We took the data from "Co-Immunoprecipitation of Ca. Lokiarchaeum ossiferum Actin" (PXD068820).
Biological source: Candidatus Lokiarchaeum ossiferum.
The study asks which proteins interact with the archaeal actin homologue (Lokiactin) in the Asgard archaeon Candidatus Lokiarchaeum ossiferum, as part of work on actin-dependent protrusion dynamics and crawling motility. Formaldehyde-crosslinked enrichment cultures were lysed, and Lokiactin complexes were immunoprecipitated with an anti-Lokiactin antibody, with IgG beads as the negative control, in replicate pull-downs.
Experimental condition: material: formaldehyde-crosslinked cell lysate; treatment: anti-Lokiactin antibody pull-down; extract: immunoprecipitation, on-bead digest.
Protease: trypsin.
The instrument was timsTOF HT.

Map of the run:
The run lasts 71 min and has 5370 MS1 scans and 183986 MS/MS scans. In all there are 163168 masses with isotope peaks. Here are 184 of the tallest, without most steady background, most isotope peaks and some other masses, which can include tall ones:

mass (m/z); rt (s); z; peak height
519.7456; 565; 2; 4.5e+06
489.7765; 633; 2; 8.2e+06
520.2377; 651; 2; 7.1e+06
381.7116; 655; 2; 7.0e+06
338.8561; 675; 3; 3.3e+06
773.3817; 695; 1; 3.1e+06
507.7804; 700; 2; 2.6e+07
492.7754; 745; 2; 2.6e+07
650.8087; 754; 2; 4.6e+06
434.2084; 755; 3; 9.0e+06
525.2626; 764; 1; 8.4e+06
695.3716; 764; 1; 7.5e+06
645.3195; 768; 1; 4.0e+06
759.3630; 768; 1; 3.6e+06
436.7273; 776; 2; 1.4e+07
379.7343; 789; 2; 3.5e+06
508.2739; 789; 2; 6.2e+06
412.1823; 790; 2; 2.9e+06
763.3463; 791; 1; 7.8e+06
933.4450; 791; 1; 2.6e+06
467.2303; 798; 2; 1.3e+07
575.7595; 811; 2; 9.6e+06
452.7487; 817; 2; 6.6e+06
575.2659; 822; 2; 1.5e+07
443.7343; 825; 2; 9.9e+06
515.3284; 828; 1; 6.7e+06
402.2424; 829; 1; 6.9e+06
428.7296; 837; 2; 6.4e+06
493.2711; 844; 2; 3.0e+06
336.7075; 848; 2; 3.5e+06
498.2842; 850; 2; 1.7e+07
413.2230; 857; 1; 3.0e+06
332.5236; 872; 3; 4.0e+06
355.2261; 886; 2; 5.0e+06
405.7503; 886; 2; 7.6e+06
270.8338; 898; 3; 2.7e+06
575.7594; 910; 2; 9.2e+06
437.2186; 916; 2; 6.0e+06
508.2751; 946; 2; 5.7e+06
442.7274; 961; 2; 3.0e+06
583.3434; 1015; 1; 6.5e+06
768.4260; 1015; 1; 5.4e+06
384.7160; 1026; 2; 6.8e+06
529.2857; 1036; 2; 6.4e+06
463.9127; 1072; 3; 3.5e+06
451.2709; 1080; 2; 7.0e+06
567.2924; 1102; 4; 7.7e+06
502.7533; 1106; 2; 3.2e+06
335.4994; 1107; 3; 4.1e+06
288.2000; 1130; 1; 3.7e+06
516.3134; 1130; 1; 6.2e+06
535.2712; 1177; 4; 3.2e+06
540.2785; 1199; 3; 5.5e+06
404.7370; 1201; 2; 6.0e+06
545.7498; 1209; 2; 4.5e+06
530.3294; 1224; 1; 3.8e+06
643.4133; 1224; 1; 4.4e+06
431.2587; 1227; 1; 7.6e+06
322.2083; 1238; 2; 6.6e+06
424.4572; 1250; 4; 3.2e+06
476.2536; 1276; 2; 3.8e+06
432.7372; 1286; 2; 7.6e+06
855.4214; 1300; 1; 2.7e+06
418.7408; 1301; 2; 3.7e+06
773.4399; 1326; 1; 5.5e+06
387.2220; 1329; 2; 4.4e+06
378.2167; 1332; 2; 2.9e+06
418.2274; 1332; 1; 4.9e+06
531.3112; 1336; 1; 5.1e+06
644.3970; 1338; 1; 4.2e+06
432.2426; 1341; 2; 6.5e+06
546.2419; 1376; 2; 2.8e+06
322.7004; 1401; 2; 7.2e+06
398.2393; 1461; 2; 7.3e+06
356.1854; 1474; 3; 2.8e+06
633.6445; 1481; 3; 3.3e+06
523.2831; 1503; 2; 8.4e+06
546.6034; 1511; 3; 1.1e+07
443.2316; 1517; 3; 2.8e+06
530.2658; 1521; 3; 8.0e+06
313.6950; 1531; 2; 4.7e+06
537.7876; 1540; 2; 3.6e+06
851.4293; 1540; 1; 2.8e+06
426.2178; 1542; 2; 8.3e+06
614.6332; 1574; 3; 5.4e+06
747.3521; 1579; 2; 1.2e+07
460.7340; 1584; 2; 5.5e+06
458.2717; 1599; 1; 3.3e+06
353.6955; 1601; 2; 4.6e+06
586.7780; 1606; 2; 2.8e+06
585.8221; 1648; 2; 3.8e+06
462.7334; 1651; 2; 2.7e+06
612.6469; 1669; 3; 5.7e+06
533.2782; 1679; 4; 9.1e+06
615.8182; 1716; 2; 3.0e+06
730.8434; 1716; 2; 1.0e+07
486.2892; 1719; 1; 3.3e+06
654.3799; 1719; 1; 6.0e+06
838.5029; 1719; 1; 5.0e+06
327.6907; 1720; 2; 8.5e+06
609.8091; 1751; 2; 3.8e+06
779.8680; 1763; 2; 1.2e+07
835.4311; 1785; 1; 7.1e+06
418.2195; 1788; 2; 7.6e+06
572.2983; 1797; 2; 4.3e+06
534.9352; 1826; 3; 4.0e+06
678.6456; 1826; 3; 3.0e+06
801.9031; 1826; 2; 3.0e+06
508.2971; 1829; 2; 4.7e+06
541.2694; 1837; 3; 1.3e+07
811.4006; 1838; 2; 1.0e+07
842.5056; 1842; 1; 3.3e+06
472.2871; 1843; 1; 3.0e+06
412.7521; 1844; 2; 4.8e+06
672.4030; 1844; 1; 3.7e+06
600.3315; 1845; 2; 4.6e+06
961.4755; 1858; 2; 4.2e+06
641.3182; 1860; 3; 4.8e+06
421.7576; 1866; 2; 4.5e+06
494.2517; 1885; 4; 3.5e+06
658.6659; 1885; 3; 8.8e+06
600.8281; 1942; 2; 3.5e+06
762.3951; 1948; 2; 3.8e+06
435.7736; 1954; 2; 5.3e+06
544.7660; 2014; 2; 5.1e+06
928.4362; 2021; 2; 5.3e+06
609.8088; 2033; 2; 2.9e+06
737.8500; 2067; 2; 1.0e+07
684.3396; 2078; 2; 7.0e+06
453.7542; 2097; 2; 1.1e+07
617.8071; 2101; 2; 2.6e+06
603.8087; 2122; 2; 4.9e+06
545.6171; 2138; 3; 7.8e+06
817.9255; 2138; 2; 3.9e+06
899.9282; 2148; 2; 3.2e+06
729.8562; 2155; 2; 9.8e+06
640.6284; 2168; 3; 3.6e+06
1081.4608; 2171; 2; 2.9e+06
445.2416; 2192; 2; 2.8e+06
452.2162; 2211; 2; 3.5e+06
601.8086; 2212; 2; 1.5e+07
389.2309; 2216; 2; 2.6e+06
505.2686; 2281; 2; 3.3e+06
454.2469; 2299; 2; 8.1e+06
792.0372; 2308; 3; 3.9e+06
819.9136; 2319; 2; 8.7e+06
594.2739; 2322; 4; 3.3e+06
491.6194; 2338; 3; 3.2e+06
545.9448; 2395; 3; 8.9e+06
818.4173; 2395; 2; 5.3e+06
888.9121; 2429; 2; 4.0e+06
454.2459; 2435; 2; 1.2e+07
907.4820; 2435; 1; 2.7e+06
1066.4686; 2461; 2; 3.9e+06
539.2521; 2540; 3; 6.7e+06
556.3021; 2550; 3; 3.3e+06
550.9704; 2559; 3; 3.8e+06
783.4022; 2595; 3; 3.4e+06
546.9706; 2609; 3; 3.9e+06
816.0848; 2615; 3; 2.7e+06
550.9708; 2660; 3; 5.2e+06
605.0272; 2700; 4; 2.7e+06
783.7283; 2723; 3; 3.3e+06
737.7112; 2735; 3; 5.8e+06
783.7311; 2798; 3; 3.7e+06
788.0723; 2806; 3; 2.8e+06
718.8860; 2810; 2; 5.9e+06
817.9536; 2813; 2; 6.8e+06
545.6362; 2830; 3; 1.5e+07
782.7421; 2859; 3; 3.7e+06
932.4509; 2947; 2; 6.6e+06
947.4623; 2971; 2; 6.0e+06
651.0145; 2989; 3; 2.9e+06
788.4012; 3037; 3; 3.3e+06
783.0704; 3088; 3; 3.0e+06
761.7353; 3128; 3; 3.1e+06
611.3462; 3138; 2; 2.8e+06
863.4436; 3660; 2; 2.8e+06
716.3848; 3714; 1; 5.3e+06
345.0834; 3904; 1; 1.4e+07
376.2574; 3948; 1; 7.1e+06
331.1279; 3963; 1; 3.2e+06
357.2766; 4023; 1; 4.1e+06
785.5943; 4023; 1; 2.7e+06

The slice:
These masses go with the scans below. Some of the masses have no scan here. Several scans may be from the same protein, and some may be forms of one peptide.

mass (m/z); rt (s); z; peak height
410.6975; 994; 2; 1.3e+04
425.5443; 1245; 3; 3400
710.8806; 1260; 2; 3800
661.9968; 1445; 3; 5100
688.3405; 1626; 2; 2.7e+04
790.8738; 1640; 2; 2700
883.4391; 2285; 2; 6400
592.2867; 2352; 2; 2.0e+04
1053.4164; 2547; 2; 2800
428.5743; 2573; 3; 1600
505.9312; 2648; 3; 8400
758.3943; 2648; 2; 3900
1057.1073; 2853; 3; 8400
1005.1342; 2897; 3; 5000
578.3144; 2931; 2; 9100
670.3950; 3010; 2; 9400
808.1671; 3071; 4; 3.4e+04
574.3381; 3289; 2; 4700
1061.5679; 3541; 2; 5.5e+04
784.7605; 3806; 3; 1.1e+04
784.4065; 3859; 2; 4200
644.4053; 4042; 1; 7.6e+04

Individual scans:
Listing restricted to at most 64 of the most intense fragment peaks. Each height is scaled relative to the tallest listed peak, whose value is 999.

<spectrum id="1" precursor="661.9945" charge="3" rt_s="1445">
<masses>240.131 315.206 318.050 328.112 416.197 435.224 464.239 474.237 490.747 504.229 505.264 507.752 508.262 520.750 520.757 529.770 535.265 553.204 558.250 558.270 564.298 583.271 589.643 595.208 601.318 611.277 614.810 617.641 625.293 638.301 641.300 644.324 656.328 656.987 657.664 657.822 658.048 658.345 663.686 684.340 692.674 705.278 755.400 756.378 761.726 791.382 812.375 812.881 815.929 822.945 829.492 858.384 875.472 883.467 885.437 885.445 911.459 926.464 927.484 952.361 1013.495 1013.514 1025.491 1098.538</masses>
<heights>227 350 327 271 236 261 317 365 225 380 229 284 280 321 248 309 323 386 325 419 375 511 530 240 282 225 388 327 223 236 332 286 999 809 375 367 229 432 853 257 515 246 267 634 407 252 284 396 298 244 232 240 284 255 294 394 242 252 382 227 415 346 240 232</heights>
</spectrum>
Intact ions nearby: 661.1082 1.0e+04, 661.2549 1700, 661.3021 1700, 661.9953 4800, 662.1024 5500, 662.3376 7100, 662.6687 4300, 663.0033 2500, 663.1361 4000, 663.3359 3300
Putative peptide: TNKQEQEISGLTNEQHK - 0.90
Marked peaks: 756.378 (y6); 435.224 (y7(2+)); 926.464 (y8); 1013.495 (y9); 858.384 (b7); 529.770 (b9(2+)); 558.270 (b10(2+)); 614.810 (b11(2+)); 638.301 (y5-17); 812.375 (y14-17(2+)); 520.757 (b9-18(2+)); 656.328 (parent-17(3+)); 812.881 (y14-17(2+) iso1)

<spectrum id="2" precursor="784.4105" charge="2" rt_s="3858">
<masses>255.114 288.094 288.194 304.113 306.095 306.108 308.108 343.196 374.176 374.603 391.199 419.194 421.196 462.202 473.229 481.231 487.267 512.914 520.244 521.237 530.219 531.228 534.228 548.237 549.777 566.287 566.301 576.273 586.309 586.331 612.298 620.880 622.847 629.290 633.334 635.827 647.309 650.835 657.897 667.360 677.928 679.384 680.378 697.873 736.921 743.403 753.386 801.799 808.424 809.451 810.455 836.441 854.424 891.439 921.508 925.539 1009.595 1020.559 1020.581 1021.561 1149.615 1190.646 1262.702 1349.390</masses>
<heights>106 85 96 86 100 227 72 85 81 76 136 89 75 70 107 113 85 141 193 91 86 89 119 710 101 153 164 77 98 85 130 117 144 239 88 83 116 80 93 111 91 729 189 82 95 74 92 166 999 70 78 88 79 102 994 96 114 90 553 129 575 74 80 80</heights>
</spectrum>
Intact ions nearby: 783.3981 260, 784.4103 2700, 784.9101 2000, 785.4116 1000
Putative peptide: SSMLEVLELDYIR - 0.99
Marked peaks: 566.287 (y4); 679.384 (y5); 808.424 (y6); 921.508 (y7); 1020.581 (y8); 1149.615 (y9); 1262.702 (y10); 306.108 (b3); 419.194 (b4); 548.237 (b5); 647.309 (b6); 566.301 (y9-18(2+)); 622.847 (y10-18(2+)); 530.219 (b5-18); 629.290 (b6-18); 391.199 (a4); 520.244 (a5); 374.176 (int MLE)

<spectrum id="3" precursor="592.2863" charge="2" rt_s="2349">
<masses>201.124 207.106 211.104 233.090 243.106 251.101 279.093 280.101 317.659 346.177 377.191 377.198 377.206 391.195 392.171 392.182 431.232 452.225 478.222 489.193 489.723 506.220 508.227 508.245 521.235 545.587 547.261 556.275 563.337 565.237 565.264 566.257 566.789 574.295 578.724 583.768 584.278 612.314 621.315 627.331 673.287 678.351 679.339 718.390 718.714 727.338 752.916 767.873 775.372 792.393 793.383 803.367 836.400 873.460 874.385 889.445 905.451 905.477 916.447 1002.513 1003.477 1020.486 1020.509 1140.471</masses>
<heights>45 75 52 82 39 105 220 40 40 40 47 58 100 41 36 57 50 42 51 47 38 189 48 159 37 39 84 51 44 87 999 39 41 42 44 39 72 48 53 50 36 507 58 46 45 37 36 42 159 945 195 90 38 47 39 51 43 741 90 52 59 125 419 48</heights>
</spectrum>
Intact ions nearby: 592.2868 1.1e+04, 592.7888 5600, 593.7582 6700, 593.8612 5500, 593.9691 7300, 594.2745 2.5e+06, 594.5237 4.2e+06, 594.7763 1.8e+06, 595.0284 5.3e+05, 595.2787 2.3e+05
Putative peptide: unknown

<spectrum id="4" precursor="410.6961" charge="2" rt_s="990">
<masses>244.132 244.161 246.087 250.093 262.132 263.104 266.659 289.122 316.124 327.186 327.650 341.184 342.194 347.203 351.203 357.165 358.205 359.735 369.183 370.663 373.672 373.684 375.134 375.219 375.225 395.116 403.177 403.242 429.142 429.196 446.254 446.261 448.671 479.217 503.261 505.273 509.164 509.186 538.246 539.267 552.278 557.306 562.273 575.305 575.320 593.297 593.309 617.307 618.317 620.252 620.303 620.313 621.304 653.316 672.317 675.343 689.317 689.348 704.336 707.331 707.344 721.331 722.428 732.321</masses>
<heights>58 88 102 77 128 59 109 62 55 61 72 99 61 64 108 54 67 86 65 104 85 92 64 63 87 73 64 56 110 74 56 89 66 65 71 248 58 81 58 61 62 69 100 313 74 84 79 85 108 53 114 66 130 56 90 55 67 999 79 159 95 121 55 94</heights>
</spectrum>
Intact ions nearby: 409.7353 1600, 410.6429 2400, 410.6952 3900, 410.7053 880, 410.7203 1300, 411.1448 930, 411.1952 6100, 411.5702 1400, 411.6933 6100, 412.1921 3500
Putative peptide: MNEAIDK - 0.60
Marked peaks: 375.225 (y3); 446.261 (y4); 575.305 (y5); 689.348 (y6); 375.134 (b3); 244.132 (y2-18); 672.317 (y6-17); 429.142 (b4-17); 429.196 (int EAID)

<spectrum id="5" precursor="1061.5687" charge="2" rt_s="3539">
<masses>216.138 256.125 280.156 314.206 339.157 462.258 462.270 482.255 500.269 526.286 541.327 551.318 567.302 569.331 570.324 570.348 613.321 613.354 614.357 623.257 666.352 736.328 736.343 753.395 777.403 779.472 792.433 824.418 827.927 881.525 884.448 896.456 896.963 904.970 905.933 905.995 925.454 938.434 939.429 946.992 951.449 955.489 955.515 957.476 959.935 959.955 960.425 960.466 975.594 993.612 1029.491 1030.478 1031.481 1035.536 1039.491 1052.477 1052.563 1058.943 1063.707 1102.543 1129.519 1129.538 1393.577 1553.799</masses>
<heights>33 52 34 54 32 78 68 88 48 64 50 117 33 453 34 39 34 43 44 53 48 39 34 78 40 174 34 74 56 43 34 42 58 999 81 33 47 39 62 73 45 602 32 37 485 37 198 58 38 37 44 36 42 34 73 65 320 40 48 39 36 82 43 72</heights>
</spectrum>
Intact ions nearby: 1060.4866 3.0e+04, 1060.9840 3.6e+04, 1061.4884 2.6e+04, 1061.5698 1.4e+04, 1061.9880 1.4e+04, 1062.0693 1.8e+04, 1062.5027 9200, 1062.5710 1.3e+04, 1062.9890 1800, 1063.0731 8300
Putative peptide: no reliable match

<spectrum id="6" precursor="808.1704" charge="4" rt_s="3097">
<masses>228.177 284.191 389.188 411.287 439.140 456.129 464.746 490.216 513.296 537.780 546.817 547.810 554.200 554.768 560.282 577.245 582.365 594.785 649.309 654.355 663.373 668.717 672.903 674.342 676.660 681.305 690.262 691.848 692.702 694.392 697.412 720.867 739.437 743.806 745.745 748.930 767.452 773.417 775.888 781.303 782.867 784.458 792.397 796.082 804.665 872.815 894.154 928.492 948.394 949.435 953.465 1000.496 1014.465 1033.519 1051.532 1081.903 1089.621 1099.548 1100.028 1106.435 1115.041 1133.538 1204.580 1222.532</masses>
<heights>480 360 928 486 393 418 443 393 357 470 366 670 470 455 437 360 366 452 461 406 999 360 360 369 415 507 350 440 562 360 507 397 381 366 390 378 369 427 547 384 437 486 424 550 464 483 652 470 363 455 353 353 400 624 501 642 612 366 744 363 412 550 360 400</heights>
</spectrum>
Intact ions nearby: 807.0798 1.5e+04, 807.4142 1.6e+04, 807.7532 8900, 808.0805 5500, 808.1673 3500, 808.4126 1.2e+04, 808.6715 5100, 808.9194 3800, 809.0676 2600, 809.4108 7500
Putative peptide: not identified

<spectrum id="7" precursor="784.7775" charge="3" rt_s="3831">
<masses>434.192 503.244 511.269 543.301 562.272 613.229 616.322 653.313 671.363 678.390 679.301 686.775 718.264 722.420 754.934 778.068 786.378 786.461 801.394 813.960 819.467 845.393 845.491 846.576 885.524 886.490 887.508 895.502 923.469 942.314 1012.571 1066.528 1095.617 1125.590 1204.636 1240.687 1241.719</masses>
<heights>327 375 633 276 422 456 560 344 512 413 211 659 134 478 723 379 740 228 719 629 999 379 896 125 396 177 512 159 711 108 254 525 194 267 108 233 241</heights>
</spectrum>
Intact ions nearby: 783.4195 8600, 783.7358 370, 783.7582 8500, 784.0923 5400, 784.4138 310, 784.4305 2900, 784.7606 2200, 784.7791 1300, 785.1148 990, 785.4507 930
Putative peptide: RIYDALLPLGQNLVAVIPGDSK - 0.60
Marked peaks: 503.244 (y5); 616.322 (y6); 845.491 (b7); 1240.687 (b11); 819.467 (b15(2+)); 1095.617 (b10-17)

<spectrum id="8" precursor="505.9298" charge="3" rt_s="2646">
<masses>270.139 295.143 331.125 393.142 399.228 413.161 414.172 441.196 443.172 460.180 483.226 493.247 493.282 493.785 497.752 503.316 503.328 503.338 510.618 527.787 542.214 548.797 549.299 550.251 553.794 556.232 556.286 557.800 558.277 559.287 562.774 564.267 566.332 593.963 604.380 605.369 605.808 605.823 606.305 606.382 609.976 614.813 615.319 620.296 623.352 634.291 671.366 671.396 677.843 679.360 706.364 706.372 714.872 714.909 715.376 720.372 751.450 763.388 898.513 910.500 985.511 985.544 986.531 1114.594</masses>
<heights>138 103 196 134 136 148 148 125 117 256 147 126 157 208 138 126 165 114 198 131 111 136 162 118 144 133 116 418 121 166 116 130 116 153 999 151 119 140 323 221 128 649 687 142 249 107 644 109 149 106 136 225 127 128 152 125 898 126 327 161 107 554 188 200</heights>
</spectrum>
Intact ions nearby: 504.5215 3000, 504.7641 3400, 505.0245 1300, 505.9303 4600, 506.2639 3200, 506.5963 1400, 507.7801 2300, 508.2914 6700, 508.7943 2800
Putative peptide: SSLNESFFTSLRK - 0.99
Marked peaks: 503.328 (y4); 604.380 (y5); 751.450 (y6); 898.513 (y7); 985.544 (y8); 493.282 (y8(2+)); 1114.594 (y9); 557.800 (y9(2+)); 614.813 (y10(2+)); 671.366 (y11(2+)); 714.872 (y12(2+)); 548.797 (y9-18(2+)); 605.808 (y10-18(2+)); 606.305 (y10-17(2+)); 706.364 (y12-17(2+)); 270.139 (b3-18); 295.143 (int FF); 331.125 (int NES); 483.226 (int SFFT); 549.299 (y9-18(2+) iso1); 615.319 (y10(2+) iso1); 715.376 (y12(2+) iso1)

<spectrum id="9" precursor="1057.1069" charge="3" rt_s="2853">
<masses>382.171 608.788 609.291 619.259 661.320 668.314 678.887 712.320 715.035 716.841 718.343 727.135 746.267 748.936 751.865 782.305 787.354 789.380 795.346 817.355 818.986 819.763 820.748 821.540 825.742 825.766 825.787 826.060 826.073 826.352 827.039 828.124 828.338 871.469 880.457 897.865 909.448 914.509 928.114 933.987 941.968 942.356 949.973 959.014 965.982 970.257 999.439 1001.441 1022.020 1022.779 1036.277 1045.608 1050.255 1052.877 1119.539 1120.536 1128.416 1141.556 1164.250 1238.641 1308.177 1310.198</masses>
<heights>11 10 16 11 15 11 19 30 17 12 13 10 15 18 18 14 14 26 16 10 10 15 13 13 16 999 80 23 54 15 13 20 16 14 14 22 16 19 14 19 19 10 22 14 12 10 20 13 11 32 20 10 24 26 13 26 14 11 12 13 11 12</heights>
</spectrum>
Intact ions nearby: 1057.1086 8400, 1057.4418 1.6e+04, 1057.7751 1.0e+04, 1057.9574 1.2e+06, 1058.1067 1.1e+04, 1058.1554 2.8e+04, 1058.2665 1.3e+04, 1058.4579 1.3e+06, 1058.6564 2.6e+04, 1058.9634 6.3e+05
Putative peptide: no reliable match

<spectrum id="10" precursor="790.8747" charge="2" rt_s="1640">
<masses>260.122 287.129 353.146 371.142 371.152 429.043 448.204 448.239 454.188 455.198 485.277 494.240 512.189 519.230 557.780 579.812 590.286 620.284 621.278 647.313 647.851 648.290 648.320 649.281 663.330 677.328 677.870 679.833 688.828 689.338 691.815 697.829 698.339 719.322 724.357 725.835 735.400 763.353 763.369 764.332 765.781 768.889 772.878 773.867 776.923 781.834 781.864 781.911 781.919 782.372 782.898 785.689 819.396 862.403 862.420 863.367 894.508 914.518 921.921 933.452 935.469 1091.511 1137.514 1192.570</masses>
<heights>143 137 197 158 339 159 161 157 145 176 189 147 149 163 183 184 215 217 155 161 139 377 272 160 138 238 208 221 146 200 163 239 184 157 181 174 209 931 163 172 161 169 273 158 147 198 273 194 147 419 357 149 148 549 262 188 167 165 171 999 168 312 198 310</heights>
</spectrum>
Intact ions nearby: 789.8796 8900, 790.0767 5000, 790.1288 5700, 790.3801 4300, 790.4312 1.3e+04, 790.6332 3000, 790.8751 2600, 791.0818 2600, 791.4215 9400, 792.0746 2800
Putative peptide: GETTTKAEDAETAEK - 0.75
Marked peaks: 448.239 (y4); 648.320 (y6); 763.353 (y7); 1091.511 (y10); 1192.570 (y11); 647.313 (y12(2+)); 697.829 (y13(2+)); 689.338 (b7); 688.828 (y13-18(2+)); 371.152 (b4-18); 260.122 (a3); 781.864 (parent-18(2+)); 782.372 (parent-18(2+) iso1)

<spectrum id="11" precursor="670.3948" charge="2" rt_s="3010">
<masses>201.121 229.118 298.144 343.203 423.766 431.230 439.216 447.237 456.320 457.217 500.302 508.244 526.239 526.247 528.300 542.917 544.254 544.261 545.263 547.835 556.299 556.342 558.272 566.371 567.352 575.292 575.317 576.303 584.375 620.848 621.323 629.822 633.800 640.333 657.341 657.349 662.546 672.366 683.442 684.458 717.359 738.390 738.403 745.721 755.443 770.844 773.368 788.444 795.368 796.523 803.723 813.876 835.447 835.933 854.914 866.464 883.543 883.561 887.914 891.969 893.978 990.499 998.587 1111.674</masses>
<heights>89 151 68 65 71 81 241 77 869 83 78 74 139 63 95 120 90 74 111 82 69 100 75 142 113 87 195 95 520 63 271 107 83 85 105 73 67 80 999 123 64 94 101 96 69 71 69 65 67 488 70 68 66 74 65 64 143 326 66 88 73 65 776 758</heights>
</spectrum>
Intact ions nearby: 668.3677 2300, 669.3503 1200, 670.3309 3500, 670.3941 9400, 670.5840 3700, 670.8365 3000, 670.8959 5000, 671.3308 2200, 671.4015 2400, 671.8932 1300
Putative peptide: EVLDSLVQPVIK - 0.99
Marked peaks: 456.320 (y4); 584.375 (y5); 683.442 (y6); 796.523 (y7); 883.561 (y8); 998.587 (y9); 1111.674 (y10); 556.342 (y10(2+)); 229.118 (b2); 544.261 (b5); 657.349 (b6); 567.352 (y5-17); 547.835 (y10-17(2+)); 439.216 (b4-18); 526.247 (b5-18); 738.403 (b7-18); 866.464 (b8-18); 201.121 (a2)

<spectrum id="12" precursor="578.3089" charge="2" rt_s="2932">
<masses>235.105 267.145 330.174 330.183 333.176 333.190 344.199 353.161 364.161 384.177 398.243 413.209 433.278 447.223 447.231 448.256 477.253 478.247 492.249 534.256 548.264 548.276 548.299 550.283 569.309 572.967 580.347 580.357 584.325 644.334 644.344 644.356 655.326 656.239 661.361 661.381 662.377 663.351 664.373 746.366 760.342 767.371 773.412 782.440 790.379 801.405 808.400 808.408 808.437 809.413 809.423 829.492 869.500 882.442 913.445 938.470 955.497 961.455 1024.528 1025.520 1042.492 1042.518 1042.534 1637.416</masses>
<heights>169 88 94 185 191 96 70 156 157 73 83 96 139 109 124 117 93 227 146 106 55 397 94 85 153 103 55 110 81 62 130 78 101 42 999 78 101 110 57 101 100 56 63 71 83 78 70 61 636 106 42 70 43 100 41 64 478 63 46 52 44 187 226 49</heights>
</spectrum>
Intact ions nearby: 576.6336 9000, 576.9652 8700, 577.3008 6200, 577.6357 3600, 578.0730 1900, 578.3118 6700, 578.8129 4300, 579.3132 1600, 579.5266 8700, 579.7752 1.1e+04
Putative peptide: LSFFLTNASR - 0.99
Marked peaks: 333.190 (y3); 447.231 (y4); 548.276 (y5); 661.361 (y6); 808.437 (y7); 955.497 (y8); 478.247 (y8(2+)); 1042.534 (y9); 644.334 (y6-17); 938.470 (y8-17); 1024.528 (y9-18); 1025.520 (y9-17); 330.183 (b3-18); 477.253 (b4-18); 569.309 (parent-18(2+)); 235.105 (int SF)

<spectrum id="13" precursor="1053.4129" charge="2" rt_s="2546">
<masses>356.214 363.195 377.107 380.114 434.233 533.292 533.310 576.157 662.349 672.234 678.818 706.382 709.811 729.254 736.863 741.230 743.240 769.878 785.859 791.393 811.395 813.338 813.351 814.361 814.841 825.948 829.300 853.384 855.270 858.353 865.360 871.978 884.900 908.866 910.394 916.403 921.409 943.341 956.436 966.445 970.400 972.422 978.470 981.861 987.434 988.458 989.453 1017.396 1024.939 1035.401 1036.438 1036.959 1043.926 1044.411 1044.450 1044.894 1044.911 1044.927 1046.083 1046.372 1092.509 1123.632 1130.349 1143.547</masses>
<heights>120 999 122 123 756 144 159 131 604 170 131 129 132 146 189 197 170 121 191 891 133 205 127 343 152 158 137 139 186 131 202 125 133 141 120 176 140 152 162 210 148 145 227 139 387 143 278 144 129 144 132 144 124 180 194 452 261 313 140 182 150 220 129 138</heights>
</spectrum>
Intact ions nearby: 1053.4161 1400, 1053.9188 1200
Putative peptide: C(cam)ESC(cam)GFNC(cam)NWEEVASTR - 0.90
Marked peaks: 363.195 (y3); 434.233 (y4); 533.310 (y5); 662.349 (y6); 791.393 (y7); 865.360 (y14(2+)); 908.866 (y15(2+)); 377.107 (b3); 741.230 (b6); 855.270 (b7); 576.157 (b5-18); 1044.411 (parent-18(2+)); 1044.894 (parent-17(2+)); 1044.911 (parent-18(2+) iso1)

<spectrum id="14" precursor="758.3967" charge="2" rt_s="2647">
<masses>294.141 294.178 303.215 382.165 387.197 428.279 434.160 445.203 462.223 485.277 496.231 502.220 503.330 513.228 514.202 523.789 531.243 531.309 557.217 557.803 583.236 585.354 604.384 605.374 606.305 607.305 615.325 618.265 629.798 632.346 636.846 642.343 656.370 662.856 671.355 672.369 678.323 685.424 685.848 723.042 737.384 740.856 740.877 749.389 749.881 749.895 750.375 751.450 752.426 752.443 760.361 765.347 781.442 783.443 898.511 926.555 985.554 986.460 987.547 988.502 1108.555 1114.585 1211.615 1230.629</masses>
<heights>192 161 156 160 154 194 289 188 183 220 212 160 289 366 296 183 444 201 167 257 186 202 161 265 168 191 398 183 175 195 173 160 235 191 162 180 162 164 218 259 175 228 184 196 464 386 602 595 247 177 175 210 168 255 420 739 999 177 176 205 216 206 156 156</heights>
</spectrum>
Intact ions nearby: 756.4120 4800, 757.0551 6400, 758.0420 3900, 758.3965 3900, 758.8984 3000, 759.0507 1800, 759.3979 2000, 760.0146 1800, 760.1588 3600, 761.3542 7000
The same neutral mass as scan 8, at another charge and at about the same time. Recurring here: that scan's y4, y5, y6, y7, y8, y9, y9(2+) and y11(2+).
Putative peptide: SSLNESFFTSLRK - 0.99
Marked peaks: 303.215 (y2); 503.330 (y4); 604.384 (y5); 751.450 (y6); 898.511 (y7); 985.554 (y8); 1114.585 (y9); 557.803 (y9(2+)); 671.355 (y11(2+)); 531.243 (b5); 618.265 (b6); 765.347 (b7); 1211.615 (y10-17); 606.305 (y10-17(2+)); 662.856 (y11-17(2+)); 513.228 (b5-18); 749.389 (parent-18(2+)); 749.881 (parent-17(2+))

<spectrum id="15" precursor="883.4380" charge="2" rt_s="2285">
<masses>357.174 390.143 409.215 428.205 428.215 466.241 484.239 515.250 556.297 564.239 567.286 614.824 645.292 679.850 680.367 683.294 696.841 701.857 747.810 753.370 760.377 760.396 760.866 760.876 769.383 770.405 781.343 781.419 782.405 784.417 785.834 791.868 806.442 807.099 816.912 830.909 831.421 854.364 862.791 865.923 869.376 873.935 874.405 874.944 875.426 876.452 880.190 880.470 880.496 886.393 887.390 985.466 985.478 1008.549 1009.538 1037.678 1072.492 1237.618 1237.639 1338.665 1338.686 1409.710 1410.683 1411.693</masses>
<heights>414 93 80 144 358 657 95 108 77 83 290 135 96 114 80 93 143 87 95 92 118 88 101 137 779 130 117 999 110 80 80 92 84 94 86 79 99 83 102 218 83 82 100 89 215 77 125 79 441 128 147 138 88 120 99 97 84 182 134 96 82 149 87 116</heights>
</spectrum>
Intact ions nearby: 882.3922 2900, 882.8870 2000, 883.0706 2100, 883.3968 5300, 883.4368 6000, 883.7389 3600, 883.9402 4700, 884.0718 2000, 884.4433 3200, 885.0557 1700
Putative peptide: DIQATDNQVTLTGYAR - 0.99
Marked peaks: 409.215 (y3); 466.241 (y4); 567.286 (y5); 680.367 (y6); 781.419 (y7); 880.496 (y8); 1008.549 (y9); 1237.618 (y11); 1338.665 (y12); 1409.710 (y13); 769.383 (y14(2+)); 357.174 (b3); 428.215 (b4); 886.393 (b8); 985.466 (b9); 696.841 (y13-17(2+)); 760.377 (y14-18(2+)); 760.866 (y14-17(2+)); 816.912 (y15-18(2+)); 869.376 (b8-17); 760.876 (y14-18(2+) iso1)

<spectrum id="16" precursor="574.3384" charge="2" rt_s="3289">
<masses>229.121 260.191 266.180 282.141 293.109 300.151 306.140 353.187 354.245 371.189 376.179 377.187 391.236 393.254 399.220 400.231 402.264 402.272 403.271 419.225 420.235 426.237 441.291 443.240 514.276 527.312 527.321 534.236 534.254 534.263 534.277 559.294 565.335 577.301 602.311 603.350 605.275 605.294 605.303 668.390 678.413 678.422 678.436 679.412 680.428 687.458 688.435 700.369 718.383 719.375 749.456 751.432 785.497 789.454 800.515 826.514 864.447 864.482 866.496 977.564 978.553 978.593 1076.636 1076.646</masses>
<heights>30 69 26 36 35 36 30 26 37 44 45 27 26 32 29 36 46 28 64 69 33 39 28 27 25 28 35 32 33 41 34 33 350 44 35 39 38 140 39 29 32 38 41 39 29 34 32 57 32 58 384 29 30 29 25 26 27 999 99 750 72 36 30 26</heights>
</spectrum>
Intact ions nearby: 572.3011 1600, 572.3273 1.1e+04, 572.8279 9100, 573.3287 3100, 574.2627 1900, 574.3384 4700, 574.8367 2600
Putative peptide: AVIDALYAAIK - 0.99
Marked peaks: 402.272 (y4); 565.335 (y5); 678.422 (y6); 749.456 (y7); 864.482 (y8); 977.564 (y9); 1076.636 (y10); 399.220 (b4)

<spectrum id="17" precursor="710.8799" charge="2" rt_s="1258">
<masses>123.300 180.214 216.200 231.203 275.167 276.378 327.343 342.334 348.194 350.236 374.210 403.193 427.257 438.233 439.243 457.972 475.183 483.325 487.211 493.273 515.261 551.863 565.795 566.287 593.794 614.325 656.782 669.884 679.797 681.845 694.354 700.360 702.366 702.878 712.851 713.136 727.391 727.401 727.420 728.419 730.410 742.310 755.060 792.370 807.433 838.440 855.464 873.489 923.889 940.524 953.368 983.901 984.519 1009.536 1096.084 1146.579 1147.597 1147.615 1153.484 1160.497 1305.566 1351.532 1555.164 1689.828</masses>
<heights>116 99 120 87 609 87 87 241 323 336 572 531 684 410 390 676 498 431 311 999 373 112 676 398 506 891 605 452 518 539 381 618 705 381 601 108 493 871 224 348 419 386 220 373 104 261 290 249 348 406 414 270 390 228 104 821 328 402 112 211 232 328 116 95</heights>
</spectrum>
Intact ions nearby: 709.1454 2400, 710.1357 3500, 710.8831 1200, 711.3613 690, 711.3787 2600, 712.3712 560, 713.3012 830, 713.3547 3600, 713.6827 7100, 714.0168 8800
Putative peptide: RQTEVIQQYQK - 0.99
Marked peaks: 275.167 (y2); 438.233 (y3); 566.287 (y4); 694.354 (y5); 807.433 (y6); 515.261 (b4); 614.325 (b5); 727.401 (b6); 855.464 (b7); 1146.579 (b9); 838.440 (b7-17); 702.366 (parent-17(2+))

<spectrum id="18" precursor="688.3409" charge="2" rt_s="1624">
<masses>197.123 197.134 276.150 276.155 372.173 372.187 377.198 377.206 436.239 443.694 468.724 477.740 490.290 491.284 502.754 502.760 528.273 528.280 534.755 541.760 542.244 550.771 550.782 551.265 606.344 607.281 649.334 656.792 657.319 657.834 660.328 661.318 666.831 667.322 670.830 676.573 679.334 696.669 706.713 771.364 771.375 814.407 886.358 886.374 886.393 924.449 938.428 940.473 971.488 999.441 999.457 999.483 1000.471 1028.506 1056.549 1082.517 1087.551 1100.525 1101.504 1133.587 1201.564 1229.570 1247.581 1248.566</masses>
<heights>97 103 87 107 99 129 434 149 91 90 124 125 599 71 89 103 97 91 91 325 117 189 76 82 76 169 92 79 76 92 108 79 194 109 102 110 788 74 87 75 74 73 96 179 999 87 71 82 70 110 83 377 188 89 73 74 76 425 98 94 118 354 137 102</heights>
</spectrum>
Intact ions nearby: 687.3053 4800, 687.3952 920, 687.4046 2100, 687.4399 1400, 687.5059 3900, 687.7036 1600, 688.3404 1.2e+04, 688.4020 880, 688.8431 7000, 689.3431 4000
Putative peptide: (ac)-SIERENDLTEK - 0.99
Marked peaks: 276.155 (y2); 377.206 (y3); 490.290 (y4); 502.754 (y8(2+)); 372.173 (b3); 528.280 (b4); 657.319 (b5); 771.364 (b6); 886.393 (b7); 443.694 (b7(2+)); 999.483 (b8); 1100.525 (b9); 550.771 (b9(2+)); 1229.570 (b10); 1082.517 (b9-18); 541.760 (b9-18(2+)); 542.244 (b9-17(2+)); 971.488 (a8); 679.334 (parent-18(2+))

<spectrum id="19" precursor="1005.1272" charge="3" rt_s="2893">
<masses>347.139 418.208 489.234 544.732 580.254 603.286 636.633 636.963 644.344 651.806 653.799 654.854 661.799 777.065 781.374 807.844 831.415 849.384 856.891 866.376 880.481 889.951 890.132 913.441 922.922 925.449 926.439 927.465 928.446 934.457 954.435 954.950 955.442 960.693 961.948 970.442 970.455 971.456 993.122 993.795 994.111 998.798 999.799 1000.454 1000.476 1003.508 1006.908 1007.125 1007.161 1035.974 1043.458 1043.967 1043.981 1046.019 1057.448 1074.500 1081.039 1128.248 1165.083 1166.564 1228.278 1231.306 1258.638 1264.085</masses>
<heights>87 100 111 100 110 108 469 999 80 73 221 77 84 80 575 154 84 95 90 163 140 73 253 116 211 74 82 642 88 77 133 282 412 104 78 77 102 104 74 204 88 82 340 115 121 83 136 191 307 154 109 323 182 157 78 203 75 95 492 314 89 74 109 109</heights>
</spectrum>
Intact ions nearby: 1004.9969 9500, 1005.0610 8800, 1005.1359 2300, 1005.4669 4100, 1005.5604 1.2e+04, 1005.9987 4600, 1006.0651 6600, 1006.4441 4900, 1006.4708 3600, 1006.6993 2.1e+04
Putative peptide: unidentified

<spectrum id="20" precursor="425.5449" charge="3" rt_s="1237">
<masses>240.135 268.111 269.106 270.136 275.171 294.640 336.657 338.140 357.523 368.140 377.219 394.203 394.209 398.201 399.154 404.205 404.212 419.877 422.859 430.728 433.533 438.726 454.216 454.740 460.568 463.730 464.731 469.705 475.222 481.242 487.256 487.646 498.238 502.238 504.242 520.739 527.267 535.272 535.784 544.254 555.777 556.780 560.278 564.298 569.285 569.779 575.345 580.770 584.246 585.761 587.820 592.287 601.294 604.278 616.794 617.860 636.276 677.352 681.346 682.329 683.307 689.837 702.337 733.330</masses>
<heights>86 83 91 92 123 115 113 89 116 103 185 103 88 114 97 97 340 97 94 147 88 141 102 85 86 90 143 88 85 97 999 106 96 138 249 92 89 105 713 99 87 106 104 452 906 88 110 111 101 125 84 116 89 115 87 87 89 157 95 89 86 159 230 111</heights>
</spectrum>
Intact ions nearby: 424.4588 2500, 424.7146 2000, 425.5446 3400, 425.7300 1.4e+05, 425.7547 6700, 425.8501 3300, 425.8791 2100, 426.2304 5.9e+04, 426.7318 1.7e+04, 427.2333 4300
Putative peptide: no peptide assigned

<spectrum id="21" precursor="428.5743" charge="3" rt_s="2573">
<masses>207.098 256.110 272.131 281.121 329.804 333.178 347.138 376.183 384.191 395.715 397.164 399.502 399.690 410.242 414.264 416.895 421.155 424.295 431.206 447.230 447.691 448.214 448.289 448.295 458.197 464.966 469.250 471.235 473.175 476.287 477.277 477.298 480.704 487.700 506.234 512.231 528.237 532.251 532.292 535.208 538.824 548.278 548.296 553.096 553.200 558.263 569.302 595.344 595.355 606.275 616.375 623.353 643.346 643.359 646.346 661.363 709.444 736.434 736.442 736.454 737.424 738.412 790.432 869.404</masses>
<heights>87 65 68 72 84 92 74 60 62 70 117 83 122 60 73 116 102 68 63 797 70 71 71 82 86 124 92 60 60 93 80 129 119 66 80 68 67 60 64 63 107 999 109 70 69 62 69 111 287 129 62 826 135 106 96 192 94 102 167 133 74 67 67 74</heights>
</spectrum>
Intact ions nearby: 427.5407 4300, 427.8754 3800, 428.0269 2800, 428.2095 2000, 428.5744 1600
Compared with scan 12, this peptide measures about 128.10 Da heavier. Shared peaks include that scan's y4, y5 and y6.
Putative peptide: KLSFFLTNASR - 0.90
Marked peaks: 447.230 (y4); 548.278 (y5); 661.363 (y6); 476.287 (b4); 623.353 (b5); 736.442 (b6); 643.346 (y6-18); 395.715 (y7-18(2+)); 469.250 (y8-18(2+)); 569.302 (y10-18(2+)); 410.242 (b7-18(2+)); 448.289 (a4)

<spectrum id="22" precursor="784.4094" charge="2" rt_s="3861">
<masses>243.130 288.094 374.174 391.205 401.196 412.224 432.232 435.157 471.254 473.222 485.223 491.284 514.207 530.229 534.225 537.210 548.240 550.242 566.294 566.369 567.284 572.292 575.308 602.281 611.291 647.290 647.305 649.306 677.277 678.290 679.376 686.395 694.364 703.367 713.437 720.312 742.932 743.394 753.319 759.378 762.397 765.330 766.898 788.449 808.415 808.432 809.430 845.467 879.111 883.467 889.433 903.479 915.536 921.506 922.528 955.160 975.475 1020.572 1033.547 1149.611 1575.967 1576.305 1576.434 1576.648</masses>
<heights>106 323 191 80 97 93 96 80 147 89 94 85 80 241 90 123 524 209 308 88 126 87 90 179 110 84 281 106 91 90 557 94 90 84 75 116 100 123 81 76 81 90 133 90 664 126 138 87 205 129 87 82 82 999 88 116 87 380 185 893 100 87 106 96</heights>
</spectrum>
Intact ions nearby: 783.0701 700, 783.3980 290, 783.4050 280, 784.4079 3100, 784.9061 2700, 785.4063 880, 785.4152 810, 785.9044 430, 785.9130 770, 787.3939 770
Same precursor as scan 2 and at about the same time. Shared peaks include that scan's b5, b6, y4, y5, y6, y7, y8 and y9.
Putative peptide: SSMLEVLELDYIR - 0.99
Marked peaks: 566.294 (y4); 679.376 (y5); 808.415 (y6); 921.506 (y7); 1020.572 (y8); 1149.611 (y9); 575.308 (y9(2+)); 548.240 (b5); 647.305 (b6); 889.433 (b8); 903.479 (y7-18); 530.229 (b5-18); 374.174 (int MLE)

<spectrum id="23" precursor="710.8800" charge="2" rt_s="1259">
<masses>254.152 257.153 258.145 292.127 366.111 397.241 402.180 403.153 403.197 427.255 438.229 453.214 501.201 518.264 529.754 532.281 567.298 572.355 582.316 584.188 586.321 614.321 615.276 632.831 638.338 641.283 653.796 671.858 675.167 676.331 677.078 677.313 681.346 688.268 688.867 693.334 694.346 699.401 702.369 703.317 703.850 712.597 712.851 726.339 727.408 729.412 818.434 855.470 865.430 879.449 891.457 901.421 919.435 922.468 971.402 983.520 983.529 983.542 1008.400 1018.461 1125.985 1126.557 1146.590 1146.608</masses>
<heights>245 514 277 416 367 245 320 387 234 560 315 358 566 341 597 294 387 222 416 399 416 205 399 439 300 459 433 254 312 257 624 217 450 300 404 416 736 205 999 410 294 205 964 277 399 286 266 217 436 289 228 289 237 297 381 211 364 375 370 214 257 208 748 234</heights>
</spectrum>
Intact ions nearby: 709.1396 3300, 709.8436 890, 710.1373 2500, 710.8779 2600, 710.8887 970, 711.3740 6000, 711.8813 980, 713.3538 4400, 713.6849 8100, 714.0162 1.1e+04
Same precursor as scan 17 and at about the same time. Shared peaks include scan 17's b5, b6, b7, b9, y3 and y5.
Putative peptide: RQTEVIQQYQK - 0.98
Marked peaks: 438.229 (y3); 694.346 (y5); 632.831 (y10(2+)); 614.321 (b5); 727.408 (b6); 855.470 (b7); 983.529 (b8); 1146.590 (b9); 258.145 (y2-17); 677.313 (y5-17); 702.369 (parent-17(2+))

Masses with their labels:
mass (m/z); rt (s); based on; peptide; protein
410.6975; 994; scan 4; MNEAIDK (uncertain); Solute-binding protein family 3/N-terminal domain-containing protein (A0ABY6HRZ3), if the peptide is right
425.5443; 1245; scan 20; unknown; -
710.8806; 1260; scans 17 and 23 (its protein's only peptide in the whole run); RQTEVIQQYQK; SIR2-like domain-containing protein (A0ABY6HWB6) (rests on one peptide)
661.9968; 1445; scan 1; TNKQEQEISGLTNEQHK; Uncharacterized protein (A0ABY6HNR2)
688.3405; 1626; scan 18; (ac)-SIERENDLTEK; Uncharacterized protein (A0ABY6HMD6)
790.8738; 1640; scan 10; GETTTKAEDAETAEK (uncertain); -
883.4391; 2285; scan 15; DIQATDNQVTLTGYAR; Uncharacterized protein (A0ABY6HP43)
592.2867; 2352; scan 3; unknown; -
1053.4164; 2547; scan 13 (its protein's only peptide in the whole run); C(cam)ESC(cam)GFNC(cam)NWEEVASTR; DUF1059 domain-containing protein (A0ABY6HV49) (rests on one peptide)
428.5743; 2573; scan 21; KLSFFLTNASR; Uncharacterized protein (A0ABY6HVK3)
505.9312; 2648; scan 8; SSLNESFFTSLRK; Uncharacterized protein (A0ABY6HVK3)
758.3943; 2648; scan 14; SSLNESFFTSLRK; Uncharacterized protein (A0ABY6HVK3)
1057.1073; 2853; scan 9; unknown; -
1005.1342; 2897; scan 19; unknown; -
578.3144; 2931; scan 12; LSFFLTNASR; Uncharacterized protein (A0ABY6HVK3)
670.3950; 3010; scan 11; EVLDSLVQPVIK; Solute-binding protein family 3/N-terminal domain-containing protein (A0ABY6HRZ3)
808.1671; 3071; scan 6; unknown; -
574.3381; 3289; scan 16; AVIDALYAAIK; Methionine aminopeptidase (A0ABY6HX14)
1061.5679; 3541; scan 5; unknown; -
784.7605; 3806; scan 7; RIYDALLPLGQNLVAVIPGDSK (uncertain); Uncharacterized protein (A0ABY6HVK3), if the peptide is right
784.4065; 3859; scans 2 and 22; SSMLEVLELDYIR; ABC transmembrane type-1 domain-containing protein (A0ABY6HLP8)
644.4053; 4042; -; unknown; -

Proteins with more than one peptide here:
- Scans 8, 12, 14 and 21: 3 peptides of Uncharacterized protein (NEF87_003837, A0ABY6HVK3). These scans cover residues 52-62 and 73-85 of its 145 residues. Scan 7 may belong here too.